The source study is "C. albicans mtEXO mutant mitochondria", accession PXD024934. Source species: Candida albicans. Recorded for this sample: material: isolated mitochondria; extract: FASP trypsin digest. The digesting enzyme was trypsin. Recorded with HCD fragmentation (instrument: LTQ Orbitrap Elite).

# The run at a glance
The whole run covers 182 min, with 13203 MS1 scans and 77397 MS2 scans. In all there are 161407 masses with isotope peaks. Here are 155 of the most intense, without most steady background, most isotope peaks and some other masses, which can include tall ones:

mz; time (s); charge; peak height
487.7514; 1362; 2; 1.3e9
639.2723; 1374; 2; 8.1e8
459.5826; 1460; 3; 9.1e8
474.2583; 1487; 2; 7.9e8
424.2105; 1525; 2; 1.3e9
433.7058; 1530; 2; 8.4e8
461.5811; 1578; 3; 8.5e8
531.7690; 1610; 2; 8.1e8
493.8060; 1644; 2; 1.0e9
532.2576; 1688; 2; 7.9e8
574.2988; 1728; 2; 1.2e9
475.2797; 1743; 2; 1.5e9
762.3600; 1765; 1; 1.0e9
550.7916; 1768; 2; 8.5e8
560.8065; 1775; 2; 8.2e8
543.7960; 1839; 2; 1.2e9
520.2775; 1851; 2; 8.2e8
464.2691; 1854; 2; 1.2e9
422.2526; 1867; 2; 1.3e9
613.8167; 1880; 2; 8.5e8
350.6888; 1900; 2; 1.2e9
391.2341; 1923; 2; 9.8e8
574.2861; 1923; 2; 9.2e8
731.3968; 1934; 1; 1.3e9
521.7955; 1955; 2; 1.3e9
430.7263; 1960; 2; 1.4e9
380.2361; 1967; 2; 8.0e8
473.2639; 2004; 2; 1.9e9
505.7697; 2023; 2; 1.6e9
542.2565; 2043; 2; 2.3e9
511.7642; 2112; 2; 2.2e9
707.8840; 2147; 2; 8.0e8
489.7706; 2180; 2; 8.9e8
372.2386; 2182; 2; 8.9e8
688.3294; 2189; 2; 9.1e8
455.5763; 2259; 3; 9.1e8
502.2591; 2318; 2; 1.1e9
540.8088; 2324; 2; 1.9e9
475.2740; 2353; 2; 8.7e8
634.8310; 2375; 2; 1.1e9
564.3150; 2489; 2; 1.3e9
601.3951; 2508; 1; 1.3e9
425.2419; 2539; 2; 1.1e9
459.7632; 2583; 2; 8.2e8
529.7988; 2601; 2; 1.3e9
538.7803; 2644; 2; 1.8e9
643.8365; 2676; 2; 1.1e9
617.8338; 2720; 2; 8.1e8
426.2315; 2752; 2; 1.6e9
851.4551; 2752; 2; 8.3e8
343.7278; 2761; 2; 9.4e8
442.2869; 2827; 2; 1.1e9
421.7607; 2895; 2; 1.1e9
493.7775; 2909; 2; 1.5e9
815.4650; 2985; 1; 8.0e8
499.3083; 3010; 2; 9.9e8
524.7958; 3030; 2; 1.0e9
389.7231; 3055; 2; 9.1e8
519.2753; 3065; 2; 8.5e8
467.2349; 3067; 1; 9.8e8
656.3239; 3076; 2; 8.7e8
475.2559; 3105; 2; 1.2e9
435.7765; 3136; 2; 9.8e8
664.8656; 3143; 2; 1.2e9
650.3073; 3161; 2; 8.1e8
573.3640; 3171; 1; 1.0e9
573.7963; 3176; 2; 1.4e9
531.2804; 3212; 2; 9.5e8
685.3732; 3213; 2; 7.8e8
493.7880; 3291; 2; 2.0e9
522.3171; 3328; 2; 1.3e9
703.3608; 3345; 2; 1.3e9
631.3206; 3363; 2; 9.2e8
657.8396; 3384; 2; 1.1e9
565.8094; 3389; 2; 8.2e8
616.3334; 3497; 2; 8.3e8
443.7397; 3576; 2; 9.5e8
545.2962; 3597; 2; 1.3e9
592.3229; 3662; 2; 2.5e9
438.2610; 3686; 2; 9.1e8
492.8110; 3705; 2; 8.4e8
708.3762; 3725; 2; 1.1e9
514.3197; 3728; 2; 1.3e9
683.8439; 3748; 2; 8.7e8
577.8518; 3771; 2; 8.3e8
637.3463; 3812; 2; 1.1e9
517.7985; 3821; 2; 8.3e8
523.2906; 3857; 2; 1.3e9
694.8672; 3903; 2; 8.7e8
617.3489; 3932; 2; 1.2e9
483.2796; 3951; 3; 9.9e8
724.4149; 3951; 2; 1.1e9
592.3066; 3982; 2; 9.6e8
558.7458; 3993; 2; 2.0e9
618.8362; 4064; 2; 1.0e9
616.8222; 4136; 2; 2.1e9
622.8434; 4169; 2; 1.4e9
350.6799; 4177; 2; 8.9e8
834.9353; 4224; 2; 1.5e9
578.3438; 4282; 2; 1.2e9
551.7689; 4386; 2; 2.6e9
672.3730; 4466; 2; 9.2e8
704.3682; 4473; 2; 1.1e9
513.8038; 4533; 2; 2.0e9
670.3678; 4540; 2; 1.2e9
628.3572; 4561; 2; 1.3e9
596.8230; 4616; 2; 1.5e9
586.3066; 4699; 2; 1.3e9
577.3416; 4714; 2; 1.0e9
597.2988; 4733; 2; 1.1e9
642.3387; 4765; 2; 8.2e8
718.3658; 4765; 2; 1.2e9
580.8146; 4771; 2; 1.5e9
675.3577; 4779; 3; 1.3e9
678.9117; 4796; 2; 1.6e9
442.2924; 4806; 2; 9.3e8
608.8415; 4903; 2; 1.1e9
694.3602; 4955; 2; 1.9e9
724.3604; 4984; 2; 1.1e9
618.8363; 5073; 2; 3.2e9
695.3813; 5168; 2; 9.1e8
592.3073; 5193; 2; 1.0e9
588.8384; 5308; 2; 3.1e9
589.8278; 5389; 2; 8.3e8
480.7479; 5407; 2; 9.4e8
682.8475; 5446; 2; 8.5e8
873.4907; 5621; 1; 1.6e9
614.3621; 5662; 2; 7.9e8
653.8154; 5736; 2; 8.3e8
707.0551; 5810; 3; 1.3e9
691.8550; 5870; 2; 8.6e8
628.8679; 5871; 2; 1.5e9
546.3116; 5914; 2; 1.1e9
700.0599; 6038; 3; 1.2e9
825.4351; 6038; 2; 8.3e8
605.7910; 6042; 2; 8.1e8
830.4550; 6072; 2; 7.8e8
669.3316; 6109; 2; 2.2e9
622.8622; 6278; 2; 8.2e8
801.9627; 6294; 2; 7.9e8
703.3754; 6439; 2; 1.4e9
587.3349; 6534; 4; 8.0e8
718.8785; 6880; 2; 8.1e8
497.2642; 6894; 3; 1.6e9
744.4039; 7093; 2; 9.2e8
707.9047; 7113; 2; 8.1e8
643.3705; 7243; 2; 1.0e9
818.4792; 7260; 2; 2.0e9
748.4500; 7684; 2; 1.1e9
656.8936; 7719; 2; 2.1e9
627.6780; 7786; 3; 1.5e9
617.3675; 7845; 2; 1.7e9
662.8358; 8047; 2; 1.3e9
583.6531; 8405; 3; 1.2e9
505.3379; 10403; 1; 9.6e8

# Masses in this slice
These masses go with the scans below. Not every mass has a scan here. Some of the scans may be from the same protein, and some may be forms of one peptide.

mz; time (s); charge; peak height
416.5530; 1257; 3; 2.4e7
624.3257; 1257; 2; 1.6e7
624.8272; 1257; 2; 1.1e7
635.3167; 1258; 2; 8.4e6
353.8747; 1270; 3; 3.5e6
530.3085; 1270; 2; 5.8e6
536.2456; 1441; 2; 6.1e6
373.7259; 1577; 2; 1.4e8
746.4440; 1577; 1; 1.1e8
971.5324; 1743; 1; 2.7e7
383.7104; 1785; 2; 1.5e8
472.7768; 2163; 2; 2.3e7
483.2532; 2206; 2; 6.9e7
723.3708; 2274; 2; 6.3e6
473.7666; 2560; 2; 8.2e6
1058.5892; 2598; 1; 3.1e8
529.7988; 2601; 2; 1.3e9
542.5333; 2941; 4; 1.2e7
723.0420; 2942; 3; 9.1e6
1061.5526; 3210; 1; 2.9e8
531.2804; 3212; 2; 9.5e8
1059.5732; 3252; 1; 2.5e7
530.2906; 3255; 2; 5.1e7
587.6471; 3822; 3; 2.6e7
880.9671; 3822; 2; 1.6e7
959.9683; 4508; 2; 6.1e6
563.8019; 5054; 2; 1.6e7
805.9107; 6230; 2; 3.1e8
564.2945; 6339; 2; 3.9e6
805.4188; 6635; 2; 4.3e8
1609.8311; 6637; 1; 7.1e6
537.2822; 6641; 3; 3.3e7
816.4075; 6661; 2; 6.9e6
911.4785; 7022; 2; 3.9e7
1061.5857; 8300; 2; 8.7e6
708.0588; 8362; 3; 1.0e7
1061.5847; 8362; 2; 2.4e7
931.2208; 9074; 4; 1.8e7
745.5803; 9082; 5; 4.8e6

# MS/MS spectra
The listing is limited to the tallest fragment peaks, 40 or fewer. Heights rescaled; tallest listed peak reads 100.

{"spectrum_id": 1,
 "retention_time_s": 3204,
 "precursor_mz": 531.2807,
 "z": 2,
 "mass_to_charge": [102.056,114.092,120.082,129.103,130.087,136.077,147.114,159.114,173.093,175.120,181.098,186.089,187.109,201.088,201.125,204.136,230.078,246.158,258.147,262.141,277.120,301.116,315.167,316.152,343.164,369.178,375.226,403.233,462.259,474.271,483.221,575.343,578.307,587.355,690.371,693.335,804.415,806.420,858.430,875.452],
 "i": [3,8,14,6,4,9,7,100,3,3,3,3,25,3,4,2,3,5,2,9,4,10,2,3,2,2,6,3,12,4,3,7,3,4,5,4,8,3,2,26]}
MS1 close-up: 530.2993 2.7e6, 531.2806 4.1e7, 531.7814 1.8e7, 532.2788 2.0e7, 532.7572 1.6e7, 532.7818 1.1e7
What each peak is:
147.114 y1 +K
262.141 y2 +D
375.226 y3 +L
462.259 y4 +S
575.343 y5 +L
690.371 y6 +D
804.415 y7 +N
875.452 y8 +A
187.109 b2 +SV
258.147 b3 +A
129.103 y1-18
130.087 y1-17
858.430 y8-17
159.114 a2
186.089 int. AN
201.125 int. LS
230.078 int. ND
301.116 int. AND
316.152 int. DLS
343.164 int. NDL
Proposed sequence: SVANDLSLDK - firm
From: ATP synthase subunit 5, mitochondrial (ATP5, Q5A7P7)

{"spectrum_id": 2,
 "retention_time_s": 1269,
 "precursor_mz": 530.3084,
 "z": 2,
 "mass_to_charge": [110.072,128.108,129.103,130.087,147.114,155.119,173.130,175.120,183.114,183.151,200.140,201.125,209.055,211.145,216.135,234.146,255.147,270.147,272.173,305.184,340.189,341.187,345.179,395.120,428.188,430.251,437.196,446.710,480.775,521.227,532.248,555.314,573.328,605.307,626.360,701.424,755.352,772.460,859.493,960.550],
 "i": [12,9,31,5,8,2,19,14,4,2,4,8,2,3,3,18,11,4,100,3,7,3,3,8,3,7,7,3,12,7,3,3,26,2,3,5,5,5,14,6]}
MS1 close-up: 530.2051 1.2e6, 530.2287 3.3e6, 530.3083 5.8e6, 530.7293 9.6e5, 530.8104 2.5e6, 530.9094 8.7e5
What each peak is:
147.114 y1 +K
234.146 y2 +S
573.328 y5 +PLE
701.424 y6 +K
772.460 y7 +A
859.493 y8 +S
430.251 y8^2
960.550 y9 +T
480.775 y9^2
201.125 b2 +VT
129.103 y1-18
130.087 y1-17
216.135 y2-18
345.179 y3-18
555.314 y5-18
183.114 b2-18
270.147 b3-18
341.187 b4-18
173.130 a2
340.189 int. PLE
Proposed sequence: VTSAKPLESK - firm
From: ATP synthase subunit 5, mitochondrial (ATP5, Q5A7P7)

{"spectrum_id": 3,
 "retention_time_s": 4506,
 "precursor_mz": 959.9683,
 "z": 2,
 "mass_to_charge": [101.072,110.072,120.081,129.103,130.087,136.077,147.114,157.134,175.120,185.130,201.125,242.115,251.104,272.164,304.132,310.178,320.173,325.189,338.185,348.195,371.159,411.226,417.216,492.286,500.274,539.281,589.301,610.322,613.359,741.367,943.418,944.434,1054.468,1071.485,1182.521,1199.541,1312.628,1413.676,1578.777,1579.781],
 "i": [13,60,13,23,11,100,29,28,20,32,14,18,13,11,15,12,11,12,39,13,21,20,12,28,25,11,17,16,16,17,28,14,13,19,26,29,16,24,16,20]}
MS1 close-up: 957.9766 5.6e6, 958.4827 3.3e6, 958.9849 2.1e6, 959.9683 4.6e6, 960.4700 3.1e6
What each peak is:
147.114 y1 +K
310.178 y2 +Y
411.226 y3 +T
539.281 y4 +Q
610.322 y5 +A
741.367 y6 +M
943.418 y8 +SD
1071.485 y9 +Q
1199.541 y10 +Q
1312.628 y11 +I
1413.676 y12 +T
185.130 b2 +AL
348.195 b3 +Y
129.103 y1-18
130.087 y1-17
1054.468 y9-17
1182.521 y10-17
417.216 b4-18
589.301 b6-18
157.134 a2
251.104 int. YS
101.072 imm. Q
136.077 imm. Y
Proposed sequence: ALYSATIQQSDMAQTYK - firm
From: ATP synthase subunit 5, mitochondrial (ATP5, Q5A7P7)

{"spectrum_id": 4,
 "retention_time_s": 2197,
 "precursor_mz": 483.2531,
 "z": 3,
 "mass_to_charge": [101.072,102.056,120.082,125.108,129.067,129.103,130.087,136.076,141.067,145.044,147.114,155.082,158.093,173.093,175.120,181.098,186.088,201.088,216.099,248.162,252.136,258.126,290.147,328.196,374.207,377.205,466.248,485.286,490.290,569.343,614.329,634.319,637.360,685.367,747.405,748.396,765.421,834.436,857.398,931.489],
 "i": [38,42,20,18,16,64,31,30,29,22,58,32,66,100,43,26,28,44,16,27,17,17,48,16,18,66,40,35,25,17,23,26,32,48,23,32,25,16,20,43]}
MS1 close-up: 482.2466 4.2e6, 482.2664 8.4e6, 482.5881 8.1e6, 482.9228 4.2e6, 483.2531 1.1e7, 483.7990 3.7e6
What each peak is:
175.120 y1 +R
290.147 y2 +D
634.319 y5 +TKD
747.405 y6 +L
374.207 y6^2
834.436 y7 +S
931.489 y8 +P
466.248 y8^2
186.088 b2 +NA
158.093 a2
Proposed sequence: NALTN[Deamidated]PSLTKDDR at M+2 - tentative; NALTNPSLTKDDR at M+3 - speculative
The extra dalton could be deamidation or an isotope peak.
From: ATP synthase subunit 5, mitochondrial (ATP5, Q5A7P7)

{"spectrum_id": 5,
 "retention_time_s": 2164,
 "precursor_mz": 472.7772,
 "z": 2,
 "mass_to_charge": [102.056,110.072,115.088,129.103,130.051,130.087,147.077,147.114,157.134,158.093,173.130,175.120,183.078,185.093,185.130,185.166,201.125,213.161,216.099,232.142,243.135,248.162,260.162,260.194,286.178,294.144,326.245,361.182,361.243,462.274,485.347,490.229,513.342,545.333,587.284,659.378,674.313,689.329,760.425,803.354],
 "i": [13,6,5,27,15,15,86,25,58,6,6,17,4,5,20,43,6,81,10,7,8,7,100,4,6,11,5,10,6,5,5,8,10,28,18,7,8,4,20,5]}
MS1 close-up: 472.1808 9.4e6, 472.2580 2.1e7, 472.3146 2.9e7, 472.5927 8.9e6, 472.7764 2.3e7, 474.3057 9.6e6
What each peak is:
147.114 y1 +K
248.162 y2 +T
361.243 y3 +L
545.333 y5 +PS
659.378 y6 +N
760.425 y7 +T
185.130 b2 +AL
286.178 b3 +T
129.103 y1-18
130.087 y1-17
157.134 a2
Proposed sequence: ALTNPSLTK - firm
From: ATP synthase subunit 5, mitochondrial (ATP5, Q5A7P7)

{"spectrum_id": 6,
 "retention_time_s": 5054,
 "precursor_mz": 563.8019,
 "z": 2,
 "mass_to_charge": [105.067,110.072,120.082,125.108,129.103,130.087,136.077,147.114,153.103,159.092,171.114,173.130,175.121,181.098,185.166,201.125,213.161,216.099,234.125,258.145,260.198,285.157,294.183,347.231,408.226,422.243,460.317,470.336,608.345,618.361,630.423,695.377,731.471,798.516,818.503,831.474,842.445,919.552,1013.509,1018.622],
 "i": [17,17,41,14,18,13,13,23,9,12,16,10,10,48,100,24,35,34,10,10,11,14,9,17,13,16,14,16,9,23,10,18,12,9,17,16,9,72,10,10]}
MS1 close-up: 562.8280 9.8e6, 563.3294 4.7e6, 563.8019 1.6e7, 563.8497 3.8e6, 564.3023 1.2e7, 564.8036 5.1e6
What each peak is:
147.114 y1 +K
422.243 y3 +FQ
608.345 y5 +SV
695.377 y6 +S
842.445 y7 +F
1013.509 y9 +GN
171.114 b2 +LG
285.157 b3 +N
129.103 y1-18
130.087 y1-17
258.145 y2-17
153.103 b2-18
120.082 imm. F
Proposed sequence: LGNFSSVFQK - firm
From: ATP synthase subunit 5, mitochondrial (ATP5, Q5A7P7)

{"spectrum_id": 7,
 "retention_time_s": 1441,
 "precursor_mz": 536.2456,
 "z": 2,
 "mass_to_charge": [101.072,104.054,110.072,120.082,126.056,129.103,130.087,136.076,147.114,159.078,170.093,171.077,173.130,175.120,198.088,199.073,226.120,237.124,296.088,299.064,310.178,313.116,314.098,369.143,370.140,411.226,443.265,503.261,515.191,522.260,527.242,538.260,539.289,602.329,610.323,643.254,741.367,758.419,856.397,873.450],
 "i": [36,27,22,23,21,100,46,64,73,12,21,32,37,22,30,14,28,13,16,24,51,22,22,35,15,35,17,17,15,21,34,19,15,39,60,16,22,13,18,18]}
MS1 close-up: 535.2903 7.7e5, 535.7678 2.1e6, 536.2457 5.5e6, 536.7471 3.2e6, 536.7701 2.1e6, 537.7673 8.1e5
Compared with scan 3, this peptide measures about 847.45 Da lighter. Recurring here: that scan's y1, y2, y3, y4, y5 and y6.
What each peak is:
147.114 y1 +K
310.178 y2 +Y
411.226 y3 +T
539.289 y4 +Q
610.323 y5 +A
741.367 y6 +M
856.397 y7 +D
129.103 y1-18
130.087 y1-17
522.260 y4-17
198.088 b2-18
199.073 b2-17
313.116 b3-18
314.098 b3-17
515.191 b5-18
643.254 b6-18
101.072 a1
527.242 prec-18^2
104.054 imm. M
136.076 imm. Y
Proposed sequence: QSDMAQTYK - firm
From: ATP synthase subunit 5, mitochondrial (ATP5, Q5A7P7)

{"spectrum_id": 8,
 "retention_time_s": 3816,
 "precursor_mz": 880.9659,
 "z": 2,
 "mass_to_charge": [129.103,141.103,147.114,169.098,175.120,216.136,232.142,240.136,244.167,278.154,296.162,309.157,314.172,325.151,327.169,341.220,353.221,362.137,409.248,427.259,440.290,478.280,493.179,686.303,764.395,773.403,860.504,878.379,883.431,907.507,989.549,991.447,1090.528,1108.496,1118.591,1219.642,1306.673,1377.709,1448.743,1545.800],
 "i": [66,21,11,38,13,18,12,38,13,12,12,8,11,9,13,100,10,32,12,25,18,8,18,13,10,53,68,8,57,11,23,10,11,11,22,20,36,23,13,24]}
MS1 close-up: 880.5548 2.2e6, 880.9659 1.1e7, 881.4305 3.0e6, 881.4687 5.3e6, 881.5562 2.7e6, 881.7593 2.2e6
What each peak is:
175.120 y1 +R
232.142 y2 +G
478.280 y4 +FV
860.504 y8
989.549 y9 +E
1118.591 y10 +E
1219.642 y11 +T
1306.673 y12 +S
1377.709 y13 +A
1448.743 y14 +A
1545.800 y15 +P
773.403 y15^2
216.136 b2 +SK
764.395 y15-18^2
296.162 b3-17
141.103 int. PA-28
169.098 int. PA
240.136 int. PAA
327.169 int. PAAS
Proposed sequence: SKPAASTEEPATLFVGR - firm
From: RRM domain-containing protein (CAALFM_C100160CA, Q5AB84)

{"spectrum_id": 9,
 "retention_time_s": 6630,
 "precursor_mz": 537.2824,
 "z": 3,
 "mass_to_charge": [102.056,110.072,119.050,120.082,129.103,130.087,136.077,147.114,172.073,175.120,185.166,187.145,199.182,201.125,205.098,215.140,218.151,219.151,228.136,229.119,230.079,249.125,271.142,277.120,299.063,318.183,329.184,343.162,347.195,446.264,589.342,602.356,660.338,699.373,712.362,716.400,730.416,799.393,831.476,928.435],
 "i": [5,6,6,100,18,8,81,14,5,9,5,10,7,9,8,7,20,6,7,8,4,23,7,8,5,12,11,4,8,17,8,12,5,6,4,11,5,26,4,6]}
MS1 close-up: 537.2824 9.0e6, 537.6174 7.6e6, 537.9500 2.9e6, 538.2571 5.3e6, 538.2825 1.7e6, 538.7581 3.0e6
What each peak is:
147.114 y1 +K
218.151 y2 +A
347.195 y3 +E
446.264 y4 +V
602.356 y6 +GV
716.400 y7 +N
205.098 b2 +FG
318.183 b3 +L
660.338 b6 +LND
129.103 y1-18
130.087 y1-17
201.125 y2-17
329.184 y3-18
699.373 y7-17
172.073 int. NG
228.136 int. LN
229.119 int. VE
230.079 int. ND
271.142 int. NGV
343.162 int. LND
102.056 imm. E
120.082 imm. F
136.077 imm. Y
Proposed sequence: FGLLNDAYNGVVEAK - firm
From: ATP synthase subunit 5, mitochondrial (ATP5, Q5A7P7)

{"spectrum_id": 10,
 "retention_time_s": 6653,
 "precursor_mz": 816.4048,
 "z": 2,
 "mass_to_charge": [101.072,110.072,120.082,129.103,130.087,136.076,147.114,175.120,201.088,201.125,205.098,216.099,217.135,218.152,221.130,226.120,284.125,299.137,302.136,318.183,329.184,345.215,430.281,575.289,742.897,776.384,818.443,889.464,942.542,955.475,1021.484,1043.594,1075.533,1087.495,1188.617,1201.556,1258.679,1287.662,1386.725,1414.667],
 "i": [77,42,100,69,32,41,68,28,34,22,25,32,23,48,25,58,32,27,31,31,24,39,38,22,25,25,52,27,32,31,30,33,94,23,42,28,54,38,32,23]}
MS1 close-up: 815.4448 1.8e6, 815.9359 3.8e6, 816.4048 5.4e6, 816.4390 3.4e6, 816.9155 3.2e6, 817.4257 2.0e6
What each peak is:
147.114 y1 +K
218.152 y2 +A
1201.556 y11
205.098 b2 +FG
318.183 b3 +L
1087.495 b10
1414.667 b13 +VVE
129.103 y1-18
130.087 y1-17
201.125 y2-17
329.184 y3-18
120.082 imm. F
136.076 imm. Y
Proposed sequence: FGLLNDAYNGVVEAK with a sodium ion in place of a proton (+21.982 Da); the site is not settled - tentative
From: ATP synthase subunit 5, mitochondrial (ATP5, Q5A7P7), if the peptide is right

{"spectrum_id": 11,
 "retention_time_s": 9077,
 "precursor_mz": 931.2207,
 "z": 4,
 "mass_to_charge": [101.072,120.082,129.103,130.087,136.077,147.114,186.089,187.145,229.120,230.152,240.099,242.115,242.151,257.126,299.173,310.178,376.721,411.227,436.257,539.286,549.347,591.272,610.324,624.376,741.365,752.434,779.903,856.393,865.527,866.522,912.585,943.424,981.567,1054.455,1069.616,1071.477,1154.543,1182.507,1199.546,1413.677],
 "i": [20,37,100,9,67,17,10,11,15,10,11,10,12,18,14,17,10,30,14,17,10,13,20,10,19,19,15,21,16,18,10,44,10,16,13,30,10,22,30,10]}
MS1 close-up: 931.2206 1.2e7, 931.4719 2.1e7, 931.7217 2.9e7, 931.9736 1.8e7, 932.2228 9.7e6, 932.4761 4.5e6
Against scan 3, the neutral mass is about 1802.93 Da heavier. Recurring here: that scan's y3, y4, y5, y6, y8, y9, y10 and y12.
What each peak is:
147.114 y1 +K
310.178 y2 +Y
411.227 y3 +T
539.286 y4 +Q
610.324 y5 +A
741.365 y6 +M
856.393 y7 +D
943.424 y8 +S
1071.477 y9 +Q
1199.546 y10 +Q
1413.677 y12 +TI
624.376 b6
752.434 b7 +Q
376.721 b7^2
865.527 b8 +L
1069.616 b10 +FG
129.103 y1-18
130.087 y1-17
1054.455 y9-17
1182.507 y10-17
591.272 y10-18^2
299.173 b3-18
186.089 int. AN
229.120 int. ID
230.152 int. TK
242.151 int. IQ
257.126 int. QQ
436.257 int. PPIQ
549.347 int. PPIQL
101.072 imm. Q
120.082 imm. F
136.077 imm. Y
866.522 b8 13C
Proposed sequence: STKPPIQLFGIDGTYANALYSATIQQSDMAQTYK - good
From: ATP synthase subunit 5, mitochondrial (ATP5, Q5A7P7)

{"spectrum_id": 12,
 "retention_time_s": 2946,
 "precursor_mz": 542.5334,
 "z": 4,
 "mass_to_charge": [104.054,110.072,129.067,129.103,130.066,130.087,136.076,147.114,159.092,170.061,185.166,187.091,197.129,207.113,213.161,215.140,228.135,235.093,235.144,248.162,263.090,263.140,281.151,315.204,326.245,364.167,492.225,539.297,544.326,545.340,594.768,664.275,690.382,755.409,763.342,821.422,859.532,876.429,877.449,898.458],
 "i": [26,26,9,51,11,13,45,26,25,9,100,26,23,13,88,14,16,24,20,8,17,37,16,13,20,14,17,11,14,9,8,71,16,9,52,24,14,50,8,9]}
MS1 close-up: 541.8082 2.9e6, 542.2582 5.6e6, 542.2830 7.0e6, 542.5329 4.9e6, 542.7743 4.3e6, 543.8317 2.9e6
What each peak is:
147.114 y1 +K
539.297 y5
129.103 y1-18
130.087 y1-17
877.449 b8-18
215.140 a2
104.054 imm. M
110.072 imm. H
Proposed sequence: EIDGRPINLDMSTGKPHASK at M+1 - tentative
From: RRM domain-containing protein (CAALFM_C100160CA, Q5AB84), if the peptide is right

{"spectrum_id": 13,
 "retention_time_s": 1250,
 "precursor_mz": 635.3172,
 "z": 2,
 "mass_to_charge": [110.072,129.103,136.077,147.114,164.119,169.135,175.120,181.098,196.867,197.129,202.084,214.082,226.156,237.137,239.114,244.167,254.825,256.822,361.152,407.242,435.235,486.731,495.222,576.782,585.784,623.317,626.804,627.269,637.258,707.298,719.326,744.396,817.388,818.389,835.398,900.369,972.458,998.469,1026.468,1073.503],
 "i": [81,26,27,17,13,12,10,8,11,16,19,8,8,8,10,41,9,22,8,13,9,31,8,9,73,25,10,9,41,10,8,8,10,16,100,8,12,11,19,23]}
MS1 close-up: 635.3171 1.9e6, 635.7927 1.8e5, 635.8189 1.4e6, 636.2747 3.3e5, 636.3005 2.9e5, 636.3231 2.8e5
What each peak is:
147.114 y1 +K
244.167 y2 +P
835.398 y7
972.458 y8 +H
486.731 y8^2
1073.503 y9 +T
585.784 y10^2 +P
197.129 b2 +VP
435.235 b4 +TH
1026.468 b9
129.103 y1-18
226.156 y2-18
817.388 y7-18
576.782 y10-18^2
169.135 a2
407.242 a4
998.469 a9
626.804 prec-17^2
239.114 int. TH
110.072 imm. H
Proposed sequence: VPTHPDTQQPK and a sodium ion in place of a proton (+21.982 Da), position not fixed by the fragments - good
From: RRM domain-containing protein (CAALFM_C100160CA, Q5AB84)

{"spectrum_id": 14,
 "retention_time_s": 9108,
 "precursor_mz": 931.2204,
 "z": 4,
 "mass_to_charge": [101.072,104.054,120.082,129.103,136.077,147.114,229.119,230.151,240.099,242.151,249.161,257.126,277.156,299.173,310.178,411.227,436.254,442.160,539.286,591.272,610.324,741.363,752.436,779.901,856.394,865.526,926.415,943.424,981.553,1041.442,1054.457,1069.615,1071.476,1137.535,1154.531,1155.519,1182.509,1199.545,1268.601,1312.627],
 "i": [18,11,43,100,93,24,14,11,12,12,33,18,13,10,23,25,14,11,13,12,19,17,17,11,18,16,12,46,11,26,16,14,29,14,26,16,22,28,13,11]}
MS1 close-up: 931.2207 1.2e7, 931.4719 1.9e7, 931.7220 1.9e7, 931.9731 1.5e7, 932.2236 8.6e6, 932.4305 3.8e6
The same precursor as scan 11. Recurring here: that scan's y3, y4, y5, y6, y7, y8, y9 and y10.
What each peak is:
147.114 y1 +K
310.178 y2 +Y
411.227 y3 +T
539.286 y4 +Q
610.324 y5 +A
741.363 y6 +M
856.394 y7 +D
943.424 y8 +S
1071.476 y9 +Q
1199.545 y10 +Q
1312.627 y11 +I
752.436 b7
865.526 b8 +L
1069.615 b10 +FG
129.103 y1-18
1054.457 y9-17
1182.509 y10-17
591.272 y10-18^2
299.173 b3-18
229.119 int. ID
230.151 int. TK
242.151 int. IQ
249.161 int. LY-28
257.126 int. QQ
277.156 int. LY
101.072 imm. Q
104.054 imm. M
120.082 imm. F
136.077 imm. Y
Proposed sequence: STKPPIQLFGIDGTYANALYSATIQQSDMAQTYK - good
From: ATP synthase subunit 5, mitochondrial (ATP5, Q5A7P7)

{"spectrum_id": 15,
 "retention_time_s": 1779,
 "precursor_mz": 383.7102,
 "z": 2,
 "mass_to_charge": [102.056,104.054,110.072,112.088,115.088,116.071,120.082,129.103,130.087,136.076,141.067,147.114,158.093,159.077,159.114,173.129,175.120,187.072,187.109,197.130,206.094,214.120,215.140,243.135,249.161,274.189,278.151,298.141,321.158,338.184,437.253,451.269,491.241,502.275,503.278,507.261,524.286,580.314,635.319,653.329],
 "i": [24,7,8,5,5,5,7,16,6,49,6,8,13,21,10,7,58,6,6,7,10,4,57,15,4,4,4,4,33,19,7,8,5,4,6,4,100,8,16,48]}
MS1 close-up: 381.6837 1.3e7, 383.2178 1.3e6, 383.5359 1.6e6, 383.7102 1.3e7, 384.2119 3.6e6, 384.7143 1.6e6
What each peak is:
147.114 y1 +K
653.329 y6
129.103 y1-18
130.087 y1-17
635.319 y6-18
120.082 imm. F
Proposed sequence: LGNFSTK - tentative
From: a variant or close relative of ATP synthase subunit 5, mitochondrial (ATP5, Q5A7P7), if the peptide is right

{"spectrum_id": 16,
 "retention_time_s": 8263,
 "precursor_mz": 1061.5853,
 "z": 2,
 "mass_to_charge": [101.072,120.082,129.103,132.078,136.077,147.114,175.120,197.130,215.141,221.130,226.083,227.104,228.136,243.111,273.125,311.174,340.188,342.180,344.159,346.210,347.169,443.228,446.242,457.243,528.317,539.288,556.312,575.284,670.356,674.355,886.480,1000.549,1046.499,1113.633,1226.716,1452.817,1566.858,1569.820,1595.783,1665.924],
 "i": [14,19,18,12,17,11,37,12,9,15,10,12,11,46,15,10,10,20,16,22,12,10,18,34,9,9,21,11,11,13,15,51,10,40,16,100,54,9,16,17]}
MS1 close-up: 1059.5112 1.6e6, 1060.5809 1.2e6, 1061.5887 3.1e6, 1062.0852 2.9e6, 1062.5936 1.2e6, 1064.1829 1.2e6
What each peak is:
175.120 y1 +R
347.169 y3 +GD
446.242 y4 +V
575.284 y5 +E
674.355 y6 +V
1000.549 y10
1113.633 y11 +L
1226.716 y12 +I
1452.817 y14 +PE
1566.858 y15 +N
1665.924 y16 +V
215.141 b2 +LT
457.243 b4 +NQ
556.312 b5 +V
670.356 b6 +N
197.130 b2-18
311.174 b3-18
539.288 b5-17
528.317 a5
227.104 int. PE
228.136 int. QV
243.111 int. NQ
340.188 int. PEI
342.180 int. NQV
344.159 int. TNQ
443.228 int. TNQV
101.072 imm. Q
Proposed sequence: LTNQVNPEILGGLVVEVGDR - firm
From: ATP synthase subunit 5, mitochondrial (ATP5, Q5A7P7)

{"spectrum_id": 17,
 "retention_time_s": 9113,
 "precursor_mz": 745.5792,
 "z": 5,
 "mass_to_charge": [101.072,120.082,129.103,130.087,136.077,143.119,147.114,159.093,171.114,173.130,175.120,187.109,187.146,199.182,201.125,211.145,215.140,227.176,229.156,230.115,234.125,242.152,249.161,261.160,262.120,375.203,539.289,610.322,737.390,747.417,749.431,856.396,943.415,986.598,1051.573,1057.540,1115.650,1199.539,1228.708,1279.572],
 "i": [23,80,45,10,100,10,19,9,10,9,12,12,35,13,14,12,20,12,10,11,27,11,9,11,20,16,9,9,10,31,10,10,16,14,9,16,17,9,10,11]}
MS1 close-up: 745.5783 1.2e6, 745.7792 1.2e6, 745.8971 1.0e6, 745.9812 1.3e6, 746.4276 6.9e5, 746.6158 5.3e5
What each peak is:
147.114 y1 +K
539.289 y4 +QTY
610.322 y5 +A
856.396 y7 +DM
943.415 y8 +S
1199.539 y10 +QQ
159.093 b3^2 +STK
129.103 y1-18
130.087 y1-17
1051.573 b10-18
101.072 imm. Q
120.082 imm. F
136.077 imm. Y
Proposed sequence: STKPPIQLFGIDGTYANALYSATIQQSDMAQTYK at M+2 - tentative
From: ATP synthase subunit 5, mitochondrial (ATP5, Q5A7P7), if the peptide is right

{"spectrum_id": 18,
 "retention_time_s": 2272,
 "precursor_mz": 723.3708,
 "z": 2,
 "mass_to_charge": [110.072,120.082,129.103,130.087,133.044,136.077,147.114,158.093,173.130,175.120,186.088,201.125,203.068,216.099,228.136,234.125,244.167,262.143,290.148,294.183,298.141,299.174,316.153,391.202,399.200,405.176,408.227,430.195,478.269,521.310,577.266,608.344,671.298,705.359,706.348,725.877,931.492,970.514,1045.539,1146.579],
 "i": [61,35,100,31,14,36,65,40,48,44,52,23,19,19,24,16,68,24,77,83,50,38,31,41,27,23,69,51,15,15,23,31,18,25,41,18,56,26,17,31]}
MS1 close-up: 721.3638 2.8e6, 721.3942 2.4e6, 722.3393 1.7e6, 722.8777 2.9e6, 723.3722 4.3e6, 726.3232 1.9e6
What each peak is:
175.120 y1 +R
290.148 y2 +D
405.176 y3 +D
931.492 y8
1045.539 y9 +N
1146.579 y10 +T
186.088 b2 +NA
299.174 b3 +L
158.093 a2
Proposed sequence: NALTNPSLTKDDR at M+1 - good
From: ATP synthase subunit 5, mitochondrial (ATP5, Q5A7P7)

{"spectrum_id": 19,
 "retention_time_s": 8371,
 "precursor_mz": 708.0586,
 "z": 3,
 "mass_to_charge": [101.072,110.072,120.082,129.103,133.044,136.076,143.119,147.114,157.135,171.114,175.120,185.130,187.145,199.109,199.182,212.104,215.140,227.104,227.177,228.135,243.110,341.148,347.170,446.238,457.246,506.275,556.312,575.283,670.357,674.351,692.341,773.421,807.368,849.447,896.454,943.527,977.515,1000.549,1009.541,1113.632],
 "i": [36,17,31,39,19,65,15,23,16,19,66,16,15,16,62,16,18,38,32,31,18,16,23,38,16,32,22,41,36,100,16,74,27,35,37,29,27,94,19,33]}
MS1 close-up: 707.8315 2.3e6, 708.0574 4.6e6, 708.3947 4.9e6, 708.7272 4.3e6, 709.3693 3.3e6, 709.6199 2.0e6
Same neutral mass as scan 16, at another charge, but 2 min later. The peaks in common include that scan's b6, y1, y3, y4, y5, y6, y10 and y11.
What each peak is:
175.120 y1 +R
347.170 y3 +GD
446.238 y4 +V
575.283 y5 +E
674.351 y6 +V
773.421 y7 +V
943.527 y9 +GL
1000.549 y10 +G
1113.632 y11 +L
215.140 b2 +LT
457.246 b4 +NQ
556.312 b5 +V
670.357 b6 +N
896.454 b8 +PE
1009.541 b9 +I
187.145 a2
143.119 int. LG-28
171.114 int. LG
199.109 int. PE-28
199.182 int. IL-28
212.104 int. NP
227.104 int. PE
227.177 int. IL
228.135 int. QV
243.110 int. NQ
341.148 int. NPE
101.072 imm. Q
Proposed sequence: LTNQVNPEILGGLVVEVGDR - firm
From: ATP synthase subunit 5, mitochondrial (ATP5, Q5A7P7)

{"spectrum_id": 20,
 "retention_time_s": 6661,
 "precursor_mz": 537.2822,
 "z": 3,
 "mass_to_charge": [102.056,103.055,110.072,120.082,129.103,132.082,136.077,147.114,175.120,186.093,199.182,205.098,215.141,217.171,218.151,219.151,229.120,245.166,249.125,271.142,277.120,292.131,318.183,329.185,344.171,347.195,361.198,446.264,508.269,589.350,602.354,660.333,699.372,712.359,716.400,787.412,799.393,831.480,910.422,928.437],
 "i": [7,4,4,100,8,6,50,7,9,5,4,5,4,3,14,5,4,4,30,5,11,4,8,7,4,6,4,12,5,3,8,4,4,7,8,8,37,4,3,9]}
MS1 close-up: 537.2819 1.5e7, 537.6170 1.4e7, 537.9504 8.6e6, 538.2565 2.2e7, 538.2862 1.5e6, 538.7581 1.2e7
Same precursor as scan 9. The peaks in common include scan 9's b2, b3, y1, y2, y3, y4, y6 and y7.
What each peak is:
147.114 y1 +K
218.151 y2 +A
347.195 y3 +E
446.264 y4 +V
602.354 y6 +GV
716.400 y7 +N
205.098 b2 +FG
318.183 b3 +L
129.103 y1-18
329.185 y3-18
699.372 y7-17
229.120 int. VE
271.142 int. NGV
102.056 imm. E
120.082 imm. F
136.077 imm. Y
Proposed sequence: FGLLNDAYNGVVEAK - firm
From: ATP synthase subunit 5, mitochondrial (ATP5, Q5A7P7)
Another precursor seems to contribute: FESGFFWR [z=2] - y1 175.120, b2 277.120, y2 361.198, y3 508.269, y5 712.359, y6 799.393, y7 928.437

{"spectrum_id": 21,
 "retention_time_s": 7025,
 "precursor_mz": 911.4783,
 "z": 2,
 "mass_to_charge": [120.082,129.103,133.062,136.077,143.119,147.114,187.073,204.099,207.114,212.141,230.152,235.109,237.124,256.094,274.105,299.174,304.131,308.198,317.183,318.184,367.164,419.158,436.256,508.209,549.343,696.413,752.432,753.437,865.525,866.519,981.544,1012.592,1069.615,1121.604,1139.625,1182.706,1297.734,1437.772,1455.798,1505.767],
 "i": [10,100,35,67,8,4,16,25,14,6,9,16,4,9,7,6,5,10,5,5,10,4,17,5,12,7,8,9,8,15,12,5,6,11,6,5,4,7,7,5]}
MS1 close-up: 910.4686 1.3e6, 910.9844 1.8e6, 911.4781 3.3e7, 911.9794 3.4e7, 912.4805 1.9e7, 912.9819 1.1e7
Relative to scan 14, this peptide measures about 1899.91 Da lighter. Recurring here: scan 14's b7, b8 and b10.
What each peak is:
133.062 y1 +N
204.099 y2 +A
367.164 y3 +Y
1505.767 y14
317.183 b3 +STK
752.432 b7
865.525 b8 +L
1012.592 b9 +F
1069.615 b10 +G
1182.706 b11 +I
1297.734 b12 +D
1455.798 b14 +GT
187.073 y2-17
508.209 y5-17
299.174 b3-18
1437.772 b14-18
207.114 int. YA-28
212.141 int. TK-18
230.152 int. TK
235.109 int. YA
256.094 int. DGT-18
274.105 int. DGT
308.198 int. PPI
318.184 int. LFG
436.256 int. PPIQ
549.343 int. PPIQL
696.413 int. PPIQLF
120.082 imm. F
136.077 imm. Y
Proposed sequence: STKPPIQLFGIDGTYAN - firm
From: ATP synthase subunit 5, mitochondrial (ATP5, Q5A7P7)

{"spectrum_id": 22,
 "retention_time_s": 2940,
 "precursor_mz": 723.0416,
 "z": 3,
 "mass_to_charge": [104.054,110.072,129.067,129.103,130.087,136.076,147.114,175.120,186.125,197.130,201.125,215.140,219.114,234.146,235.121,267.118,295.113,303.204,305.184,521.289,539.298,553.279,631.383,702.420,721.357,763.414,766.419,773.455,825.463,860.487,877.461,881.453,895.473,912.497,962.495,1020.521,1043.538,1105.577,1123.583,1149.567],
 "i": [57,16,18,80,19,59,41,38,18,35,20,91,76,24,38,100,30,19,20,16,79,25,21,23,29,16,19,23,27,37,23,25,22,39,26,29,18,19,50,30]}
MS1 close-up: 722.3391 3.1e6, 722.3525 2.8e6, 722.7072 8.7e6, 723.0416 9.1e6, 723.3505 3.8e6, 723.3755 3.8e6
What each peak is:
147.114 y1 +K
234.146 y2 +S
305.184 y3 +A
539.298 y5 +PH
825.463 y8 +TGK
912.497 y9 +S
1043.538 y10 +M
962.495 y18^2
895.473 b8
1123.583 b10 +LD
129.103 y1-18
130.087 y1-17
521.289 y5-18
553.279 b5-18
763.414 b7-18
877.461 b8-18
1105.577 b10-18
215.140 a2
186.125 int. GK
235.121 int. PH
104.054 imm. M
110.072 imm. H
Proposed sequence: EIDGRPINLDMSTGKPHASK at M+1 - good
From: RRM domain-containing protein (CAALFM_C100160CA, Q5AB84)

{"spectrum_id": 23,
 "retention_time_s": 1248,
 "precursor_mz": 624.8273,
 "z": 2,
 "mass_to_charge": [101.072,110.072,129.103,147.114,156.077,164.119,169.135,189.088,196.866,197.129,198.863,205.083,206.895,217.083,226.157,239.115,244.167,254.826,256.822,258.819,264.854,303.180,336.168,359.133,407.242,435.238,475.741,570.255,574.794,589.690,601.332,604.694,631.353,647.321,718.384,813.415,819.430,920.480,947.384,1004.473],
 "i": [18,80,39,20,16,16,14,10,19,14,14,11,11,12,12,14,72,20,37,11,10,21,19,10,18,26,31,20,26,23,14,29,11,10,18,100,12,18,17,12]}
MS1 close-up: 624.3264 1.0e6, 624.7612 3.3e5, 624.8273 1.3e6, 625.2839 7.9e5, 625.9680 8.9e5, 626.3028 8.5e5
What each peak is:
147.114 y1 +K
244.167 y2 +P
601.332 y5 +TQQ
813.415 y7 +PD
475.741 y8^2 +H
574.794 y10^2 +PT
197.129 b2 +VP
435.238 b4 +TH
647.321 b6 +PD
1004.473 b9 +TQQ
129.103 y1-18
226.157 y2-18
169.135 a2
407.242 a4
189.088 int. DT-28
217.083 int. DT
239.115 int. TH
336.168 int. PTH
570.255 int. PDTQQ
101.072 imm. Q
110.072 imm. H
Proposed sequence: VPTHPDTQQPK at M+1 - firm
From: RRM domain-containing protein (CAALFM_C100160CA, Q5AB84)

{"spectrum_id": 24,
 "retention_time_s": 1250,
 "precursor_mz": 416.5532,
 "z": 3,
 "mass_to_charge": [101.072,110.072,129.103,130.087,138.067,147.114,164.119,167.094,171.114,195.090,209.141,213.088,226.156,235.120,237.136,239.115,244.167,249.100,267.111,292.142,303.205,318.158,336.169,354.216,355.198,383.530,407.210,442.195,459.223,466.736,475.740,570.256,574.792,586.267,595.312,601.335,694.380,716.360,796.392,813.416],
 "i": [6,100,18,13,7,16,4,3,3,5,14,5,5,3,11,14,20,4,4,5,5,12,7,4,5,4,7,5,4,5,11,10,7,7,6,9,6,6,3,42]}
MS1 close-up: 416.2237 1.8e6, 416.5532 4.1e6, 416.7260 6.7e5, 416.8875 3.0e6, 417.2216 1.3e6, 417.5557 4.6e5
Against scan 13, the neutral mass is about 21.98 Da lighter. Recurring here: that scan's y1 and y2. Shifted by that mass, divided by the ion's charge: that scan's y7 to 813.416, y8^2 to 475.740, y10^2 to 574.792.
What each peak is:
147.114 y1 +K
244.167 y2 +P
601.335 y5 +TQQ
716.360 y6 +D
813.416 y7 +P
407.210 y7^2
475.740 y8^2 +H
574.792 y10^2 +PT
383.530 y10^3
129.103 y1-18
130.087 y1-17
226.156 y2-18
354.216 y3-18
355.198 y3-17
796.392 y7-17
466.736 y8-18^2
213.088 int. PD
235.120 int. HP
239.115 int. TH
318.158 int. PTH-18
336.169 int. PTH
442.195 int. PDTQ
570.256 int. PDTQQ
101.072 imm. Q
110.072 imm. H
Proposed sequence: VPTHPDTQQPK - firm
From: RRM domain-containing protein (CAALFM_C100160CA, Q5AB84)

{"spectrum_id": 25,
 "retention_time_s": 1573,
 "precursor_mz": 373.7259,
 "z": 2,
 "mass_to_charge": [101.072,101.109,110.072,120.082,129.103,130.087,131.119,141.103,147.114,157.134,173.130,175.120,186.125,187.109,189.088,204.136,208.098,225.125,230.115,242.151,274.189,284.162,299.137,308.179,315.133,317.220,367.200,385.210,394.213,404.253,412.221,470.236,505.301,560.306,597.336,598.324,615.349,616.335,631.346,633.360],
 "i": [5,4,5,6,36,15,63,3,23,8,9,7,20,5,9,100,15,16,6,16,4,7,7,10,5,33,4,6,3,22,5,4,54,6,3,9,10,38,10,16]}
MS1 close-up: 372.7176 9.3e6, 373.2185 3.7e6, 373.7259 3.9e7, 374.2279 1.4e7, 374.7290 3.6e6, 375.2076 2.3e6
What each peak is:
147.114 y1 +K
204.136 y2 +G
317.220 y3 +I
404.253 y4 +S
505.301 y5 +T
633.360 y6 +Q
242.151 b2 +LQ
129.103 y1-18
130.087 y1-17
186.125 y2-18
187.109 y2-17
615.349 y6-18
616.335 y6-17
308.179 y6-18^2
225.125 b2-17
412.221 b4-18
189.088 int. TS
230.115 int. QT
101.072 imm. Q
101.109 imm. K
Proposed sequence: LQTSIGK - firm
From: ATP synthase subunit 5, mitochondrial (ATP5, Q5A7P7)

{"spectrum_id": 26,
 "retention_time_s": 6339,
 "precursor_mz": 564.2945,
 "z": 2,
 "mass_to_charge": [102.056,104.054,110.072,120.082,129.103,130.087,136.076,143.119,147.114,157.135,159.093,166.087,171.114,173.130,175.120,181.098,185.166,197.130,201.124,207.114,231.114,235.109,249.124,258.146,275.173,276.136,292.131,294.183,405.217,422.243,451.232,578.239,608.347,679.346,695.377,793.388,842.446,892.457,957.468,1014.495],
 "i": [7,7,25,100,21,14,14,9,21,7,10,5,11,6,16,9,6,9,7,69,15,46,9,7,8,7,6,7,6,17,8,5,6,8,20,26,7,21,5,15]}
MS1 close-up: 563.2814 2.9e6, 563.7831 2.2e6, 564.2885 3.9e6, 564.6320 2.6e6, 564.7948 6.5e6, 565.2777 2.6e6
Relative to scan 6, the neutral mass is about 0.99 Da heavier. Recurring here: scan 6's b2, y1, y3, y5, y6 and y7. Moved by the same mass: scan 6's y9 to 1014.495.
What each peak is:
147.114 y1 +K
275.173 y2 +Q
422.243 y3 +F
608.347 y5 +SV
695.377 y6 +S
842.446 y7 +F
957.468 y8 +N[Deamidated]
1014.495 y9 +G
171.114 b2 +LG
129.103 y1-18
130.087 y1-17
405.217 y3-17
143.119 a2
258.146 a3
120.082 imm. F
Proposed sequence: LGN[Deamidated]FSSVFQK - firm
From: ATP synthase subunit 5, mitochondrial (ATP5, Q5A7P7)

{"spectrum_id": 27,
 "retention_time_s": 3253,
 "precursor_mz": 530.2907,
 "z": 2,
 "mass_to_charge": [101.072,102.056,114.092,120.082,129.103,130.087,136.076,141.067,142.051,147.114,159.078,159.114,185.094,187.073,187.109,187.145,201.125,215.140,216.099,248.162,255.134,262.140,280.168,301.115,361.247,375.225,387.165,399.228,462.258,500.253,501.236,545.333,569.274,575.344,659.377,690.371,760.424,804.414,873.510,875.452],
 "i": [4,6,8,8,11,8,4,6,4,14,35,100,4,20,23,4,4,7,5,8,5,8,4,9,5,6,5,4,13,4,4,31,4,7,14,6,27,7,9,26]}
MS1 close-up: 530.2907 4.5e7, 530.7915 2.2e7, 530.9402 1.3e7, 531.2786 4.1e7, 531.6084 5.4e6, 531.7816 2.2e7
Compared with scan 5, the neutral mass is about 115.03 Da heavier. The peaks in common include scan 5's y1, y2, y3, y5, y6 and y7.
What each peak is:
147.114 y1 +K
248.162 y2 +T
361.247 y3 +L
545.333 y5 +PS
659.377 y6 +N
760.424 y7 +T
873.510 y8 +L
187.073 b2 +N[Deamidated]A
129.103 y1-18
130.087 y1-17
159.078 a2
399.228 int. PSLT
Proposed sequence: N[Deamidated]ALTNPSLTK - firm
From: ATP synthase subunit 5, mitochondrial (ATP5, Q5A7P7)

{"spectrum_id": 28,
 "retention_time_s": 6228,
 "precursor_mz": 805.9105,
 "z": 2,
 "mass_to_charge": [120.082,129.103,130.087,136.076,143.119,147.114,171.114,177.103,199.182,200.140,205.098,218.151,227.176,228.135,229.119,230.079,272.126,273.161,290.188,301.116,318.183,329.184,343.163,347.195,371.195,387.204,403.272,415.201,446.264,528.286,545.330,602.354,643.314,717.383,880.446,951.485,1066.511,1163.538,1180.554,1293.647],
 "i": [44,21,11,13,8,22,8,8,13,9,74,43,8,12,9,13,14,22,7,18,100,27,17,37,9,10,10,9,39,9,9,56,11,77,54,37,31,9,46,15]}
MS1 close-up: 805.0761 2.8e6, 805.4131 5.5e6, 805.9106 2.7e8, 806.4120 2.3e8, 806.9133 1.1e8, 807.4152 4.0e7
Compared with scan 9, the neutral mass is about 0.98 Da heavier. Recurring here: that scan's b2, b3, y1, y2, y3, y4 and y6. Shifted by that mass: that scan's y7 to 717.383.
What each peak is:
147.114 y1 +K
218.151 y2 +A
347.195 y3 +E
446.264 y4 +V
545.330 y5 +V
602.354 y6 +G
717.383 y7 +N[Deamidated]
880.446 y8 +Y
951.485 y9 +A
1066.511 y10 +D
1180.554 y11 +N
1293.647 y12 +L
205.098 b2 +FG
318.183 b3 +L
129.103 y1-18
130.087 y1-17
200.140 y2-18
329.184 y3-18
1163.538 y11-17
528.286 b5-17
643.314 b6-17
177.103 a2
290.188 a3
143.119 int. GL-28
171.114 int. GL
199.182 int. LL-28
227.176 int. LL
228.135 int. LN
229.119 int. VE
230.079 int. ND
272.126 int. N[Deamidated]GV
301.116 int. NDA
343.163 int. LND
371.195 int. N[Deamidated]GVV
120.082 imm. F
136.076 imm. Y
Proposed sequence: FGLLNDAYN[Deamidated]GVVEAK - firm
From: ATP synthase subunit 5, mitochondrial (ATP5, Q5A7P7)

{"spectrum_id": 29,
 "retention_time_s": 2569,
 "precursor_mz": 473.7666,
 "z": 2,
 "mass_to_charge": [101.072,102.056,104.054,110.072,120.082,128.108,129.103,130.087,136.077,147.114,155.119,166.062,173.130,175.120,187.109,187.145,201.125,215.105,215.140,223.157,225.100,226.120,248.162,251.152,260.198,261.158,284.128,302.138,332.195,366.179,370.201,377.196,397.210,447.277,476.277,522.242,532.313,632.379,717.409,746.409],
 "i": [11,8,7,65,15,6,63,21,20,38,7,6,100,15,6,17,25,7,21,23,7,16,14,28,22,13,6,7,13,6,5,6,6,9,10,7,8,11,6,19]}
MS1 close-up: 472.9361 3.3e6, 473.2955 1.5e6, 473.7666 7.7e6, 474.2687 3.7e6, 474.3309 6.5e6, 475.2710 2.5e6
What each peak is:
147.114 y1 +K
261.158 y2 +N
332.195 y3 +A
532.313 y5 +SI
746.409 y7 +DV
201.125 b2 +TV
129.103 y1-18
130.087 y1-17
397.210 b4-18
173.130 a2
284.128 int. DVS-18
302.138 int. DVS
Proposed sequence: TVDVSIANK - firm
From: ATP synthase subunit 5, mitochondrial (ATP5, Q5A7P7)

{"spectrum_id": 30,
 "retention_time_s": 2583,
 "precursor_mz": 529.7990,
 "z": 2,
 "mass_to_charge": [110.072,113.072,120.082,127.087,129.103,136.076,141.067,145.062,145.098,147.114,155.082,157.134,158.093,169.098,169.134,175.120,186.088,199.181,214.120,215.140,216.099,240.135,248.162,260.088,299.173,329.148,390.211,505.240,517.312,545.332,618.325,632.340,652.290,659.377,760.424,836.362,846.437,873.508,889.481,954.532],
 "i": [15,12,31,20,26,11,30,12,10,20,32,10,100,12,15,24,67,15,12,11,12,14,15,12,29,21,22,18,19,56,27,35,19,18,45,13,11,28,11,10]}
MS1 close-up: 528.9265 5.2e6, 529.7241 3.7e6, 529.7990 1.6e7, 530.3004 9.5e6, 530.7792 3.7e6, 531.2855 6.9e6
Compared with scan 27, the neutral mass is about 0.98 Da lighter. The peaks in common include scan 27's y1, y2, y5, y6, y7 and y8. Moved by the same mass: scan 27's b2 to 186.088.
What each peak is:
147.114 y1 +K
248.162 y2 +T
545.332 y5 +PSL
659.377 y6 +N
760.424 y7 +T
873.508 y8 +L
186.088 b2 +NA
299.173 b3 +L
129.103 y1-18
158.093 a2
215.140 int. LT
216.099 int. TN
Proposed sequence: NALTNPSLTK - firm
From: ATP synthase subunit 5, mitochondrial (ATP5, Q5A7P7)

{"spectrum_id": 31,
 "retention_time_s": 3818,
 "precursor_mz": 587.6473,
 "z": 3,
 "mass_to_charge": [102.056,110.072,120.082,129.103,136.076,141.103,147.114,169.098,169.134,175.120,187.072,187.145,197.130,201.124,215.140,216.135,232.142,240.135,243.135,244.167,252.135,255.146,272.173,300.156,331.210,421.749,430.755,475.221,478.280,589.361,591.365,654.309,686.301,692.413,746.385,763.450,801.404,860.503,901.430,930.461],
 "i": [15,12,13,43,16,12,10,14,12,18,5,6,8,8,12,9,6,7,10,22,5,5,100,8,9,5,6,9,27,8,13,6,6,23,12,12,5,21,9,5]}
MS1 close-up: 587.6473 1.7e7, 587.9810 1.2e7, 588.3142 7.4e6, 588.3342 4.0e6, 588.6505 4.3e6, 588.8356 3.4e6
The same neutral mass as scan 8, in a different charge state and at about the same time. The peaks in common include scan 8's b2, y1, y2, y4 and y8.
What each peak is:
175.120 y1 +R
232.142 y2 +G
331.210 y3 +V
478.280 y4 +F
591.365 y5 +L
692.413 y6 +T
763.450 y7 +A
860.503 y8 +P
430.755 y8^2
216.135 b2 +SK
901.430 b9
421.749 y8-18^2
240.135 int. PAA
102.056 imm. E
120.082 imm. F
Proposed sequence: SKPAASTEEPATLFVGR - firm
From: RRM domain-containing protein (CAALFM_C100160CA, Q5AB84)

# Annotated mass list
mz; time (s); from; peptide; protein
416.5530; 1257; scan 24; VPTHPDTQQPK; RRM domain-containing protein (Q5AB84)
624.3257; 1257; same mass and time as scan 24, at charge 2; VPTHPDTQQPK; RRM domain-containing protein (Q5AB84)
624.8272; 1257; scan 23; VPTHPDTQQPK at M+1; RRM domain-containing protein (Q5AB84)
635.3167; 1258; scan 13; VPTHPDTQQPK and a sodium ion in place of a proton (+21.982 Da), position not fixed by the fragments; RRM domain-containing protein (Q5AB84)
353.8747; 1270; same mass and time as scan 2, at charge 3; VTSAKPLESK; ATP5
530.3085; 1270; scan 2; VTSAKPLESK; ATP5
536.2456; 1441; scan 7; QSDMAQTYK; ATP5
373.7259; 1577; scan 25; LQTSIGK; ATP5
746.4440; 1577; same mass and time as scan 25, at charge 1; LQTSIGK; ATP5
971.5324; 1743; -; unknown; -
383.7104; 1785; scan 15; LGNFSTK (only a guess); a variant or close relative of ATP5, if the peptide is right
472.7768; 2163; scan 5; ALTNPSLTK; ATP5
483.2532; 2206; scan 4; NALTN[Deamidated]PSLTKDDR at M+2 (uncertain); ATP5
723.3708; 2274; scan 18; NALTNPSLTKDDR at M+1; ATP5
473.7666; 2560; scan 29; TVDVSIANK; ATP5
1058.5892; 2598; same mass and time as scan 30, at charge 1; NALTNPSLTK; ATP5
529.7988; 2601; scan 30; NALTNPSLTK; ATP5
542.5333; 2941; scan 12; EIDGRPINLDMSTGKPHASK at M+1 (uncertain); RRM domain-containing protein (Q5AB84), if the peptide is right
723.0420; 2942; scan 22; EIDGRPINLDMSTGKPHASK at M+1; RRM domain-containing protein (Q5AB84)
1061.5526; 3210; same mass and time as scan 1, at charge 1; SVANDLSLDK; ATP5
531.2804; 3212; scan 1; SVANDLSLDK; ATP5
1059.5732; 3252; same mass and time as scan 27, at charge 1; N[Deamidated]ALTNPSLTK; ATP5
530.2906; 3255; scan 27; N[Deamidated]ALTNPSLTK; ATP5
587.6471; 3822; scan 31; SKPAASTEEPATLFVGR; RRM domain-containing protein (Q5AB84)
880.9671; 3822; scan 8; SKPAASTEEPATLFVGR; RRM domain-containing protein (Q5AB84)
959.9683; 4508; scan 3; ALYSATIQQSDMAQTYK; ATP5
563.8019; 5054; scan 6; LGNFSSVFQK; ATP5
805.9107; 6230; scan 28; FGLLNDAYN[Deamidated]GVVEAK; ATP5
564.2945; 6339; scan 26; LGN[Deamidated]FSSVFQK; ATP5
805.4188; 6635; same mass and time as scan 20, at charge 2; FGLLNDAYNGVVEAK; ATP5
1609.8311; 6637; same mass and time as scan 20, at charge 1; FGLLNDAYNGVVEAK; ATP5
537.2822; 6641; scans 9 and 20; FGLLNDAYNGVVEAK; ATP5
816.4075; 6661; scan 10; FGLLNDAYNGVVEAK with a sodium ion in place of a proton (+21.982 Da); the site is not settled (only a guess); ATP5, if the peptide is right
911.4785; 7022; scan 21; STKPPIQLFGIDGTYAN; ATP5
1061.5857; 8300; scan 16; LTNQVNPEILGGLVVEVGDR; ATP5
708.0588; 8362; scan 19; LTNQVNPEILGGLVVEVGDR; ATP5
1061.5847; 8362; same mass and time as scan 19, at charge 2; LTNQVNPEILGGLVVEVGDR; ATP5
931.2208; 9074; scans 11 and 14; STKPPIQLFGIDGTYANALYSATIQQSDMAQTYK; ATP5
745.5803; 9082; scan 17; STKPPIQLFGIDGTYANALYSATIQQSDMAQTYK at M+2 (uncertain); ATP5, if the peptide is right

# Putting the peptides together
- Scans 1, 2, 3, 4, 5, 6, 7, 9, 11, 14, 16, 18, 19, 20, 21, 25, 26, 27, 28, 29 and 30: 14 peptides of ATP synthase subunit 5, mitochondrial (ATP5, Q5A7P7). These scans cover residues 16-49, 66-78, 84-93, 108-142, 147-153 and 165-193 of its 205 residues. Scans 10, 15 and 17 may belong here too.
- Scans 8, 13, 22, 23, 24 and 31: 3 peptides of RRM domain-containing protein (CAALFM_C100160CA, Q5AB84). These scans cover residues 158-174, 233-252 and 301-311 of its 400 residues. Scan 12 may belong here too.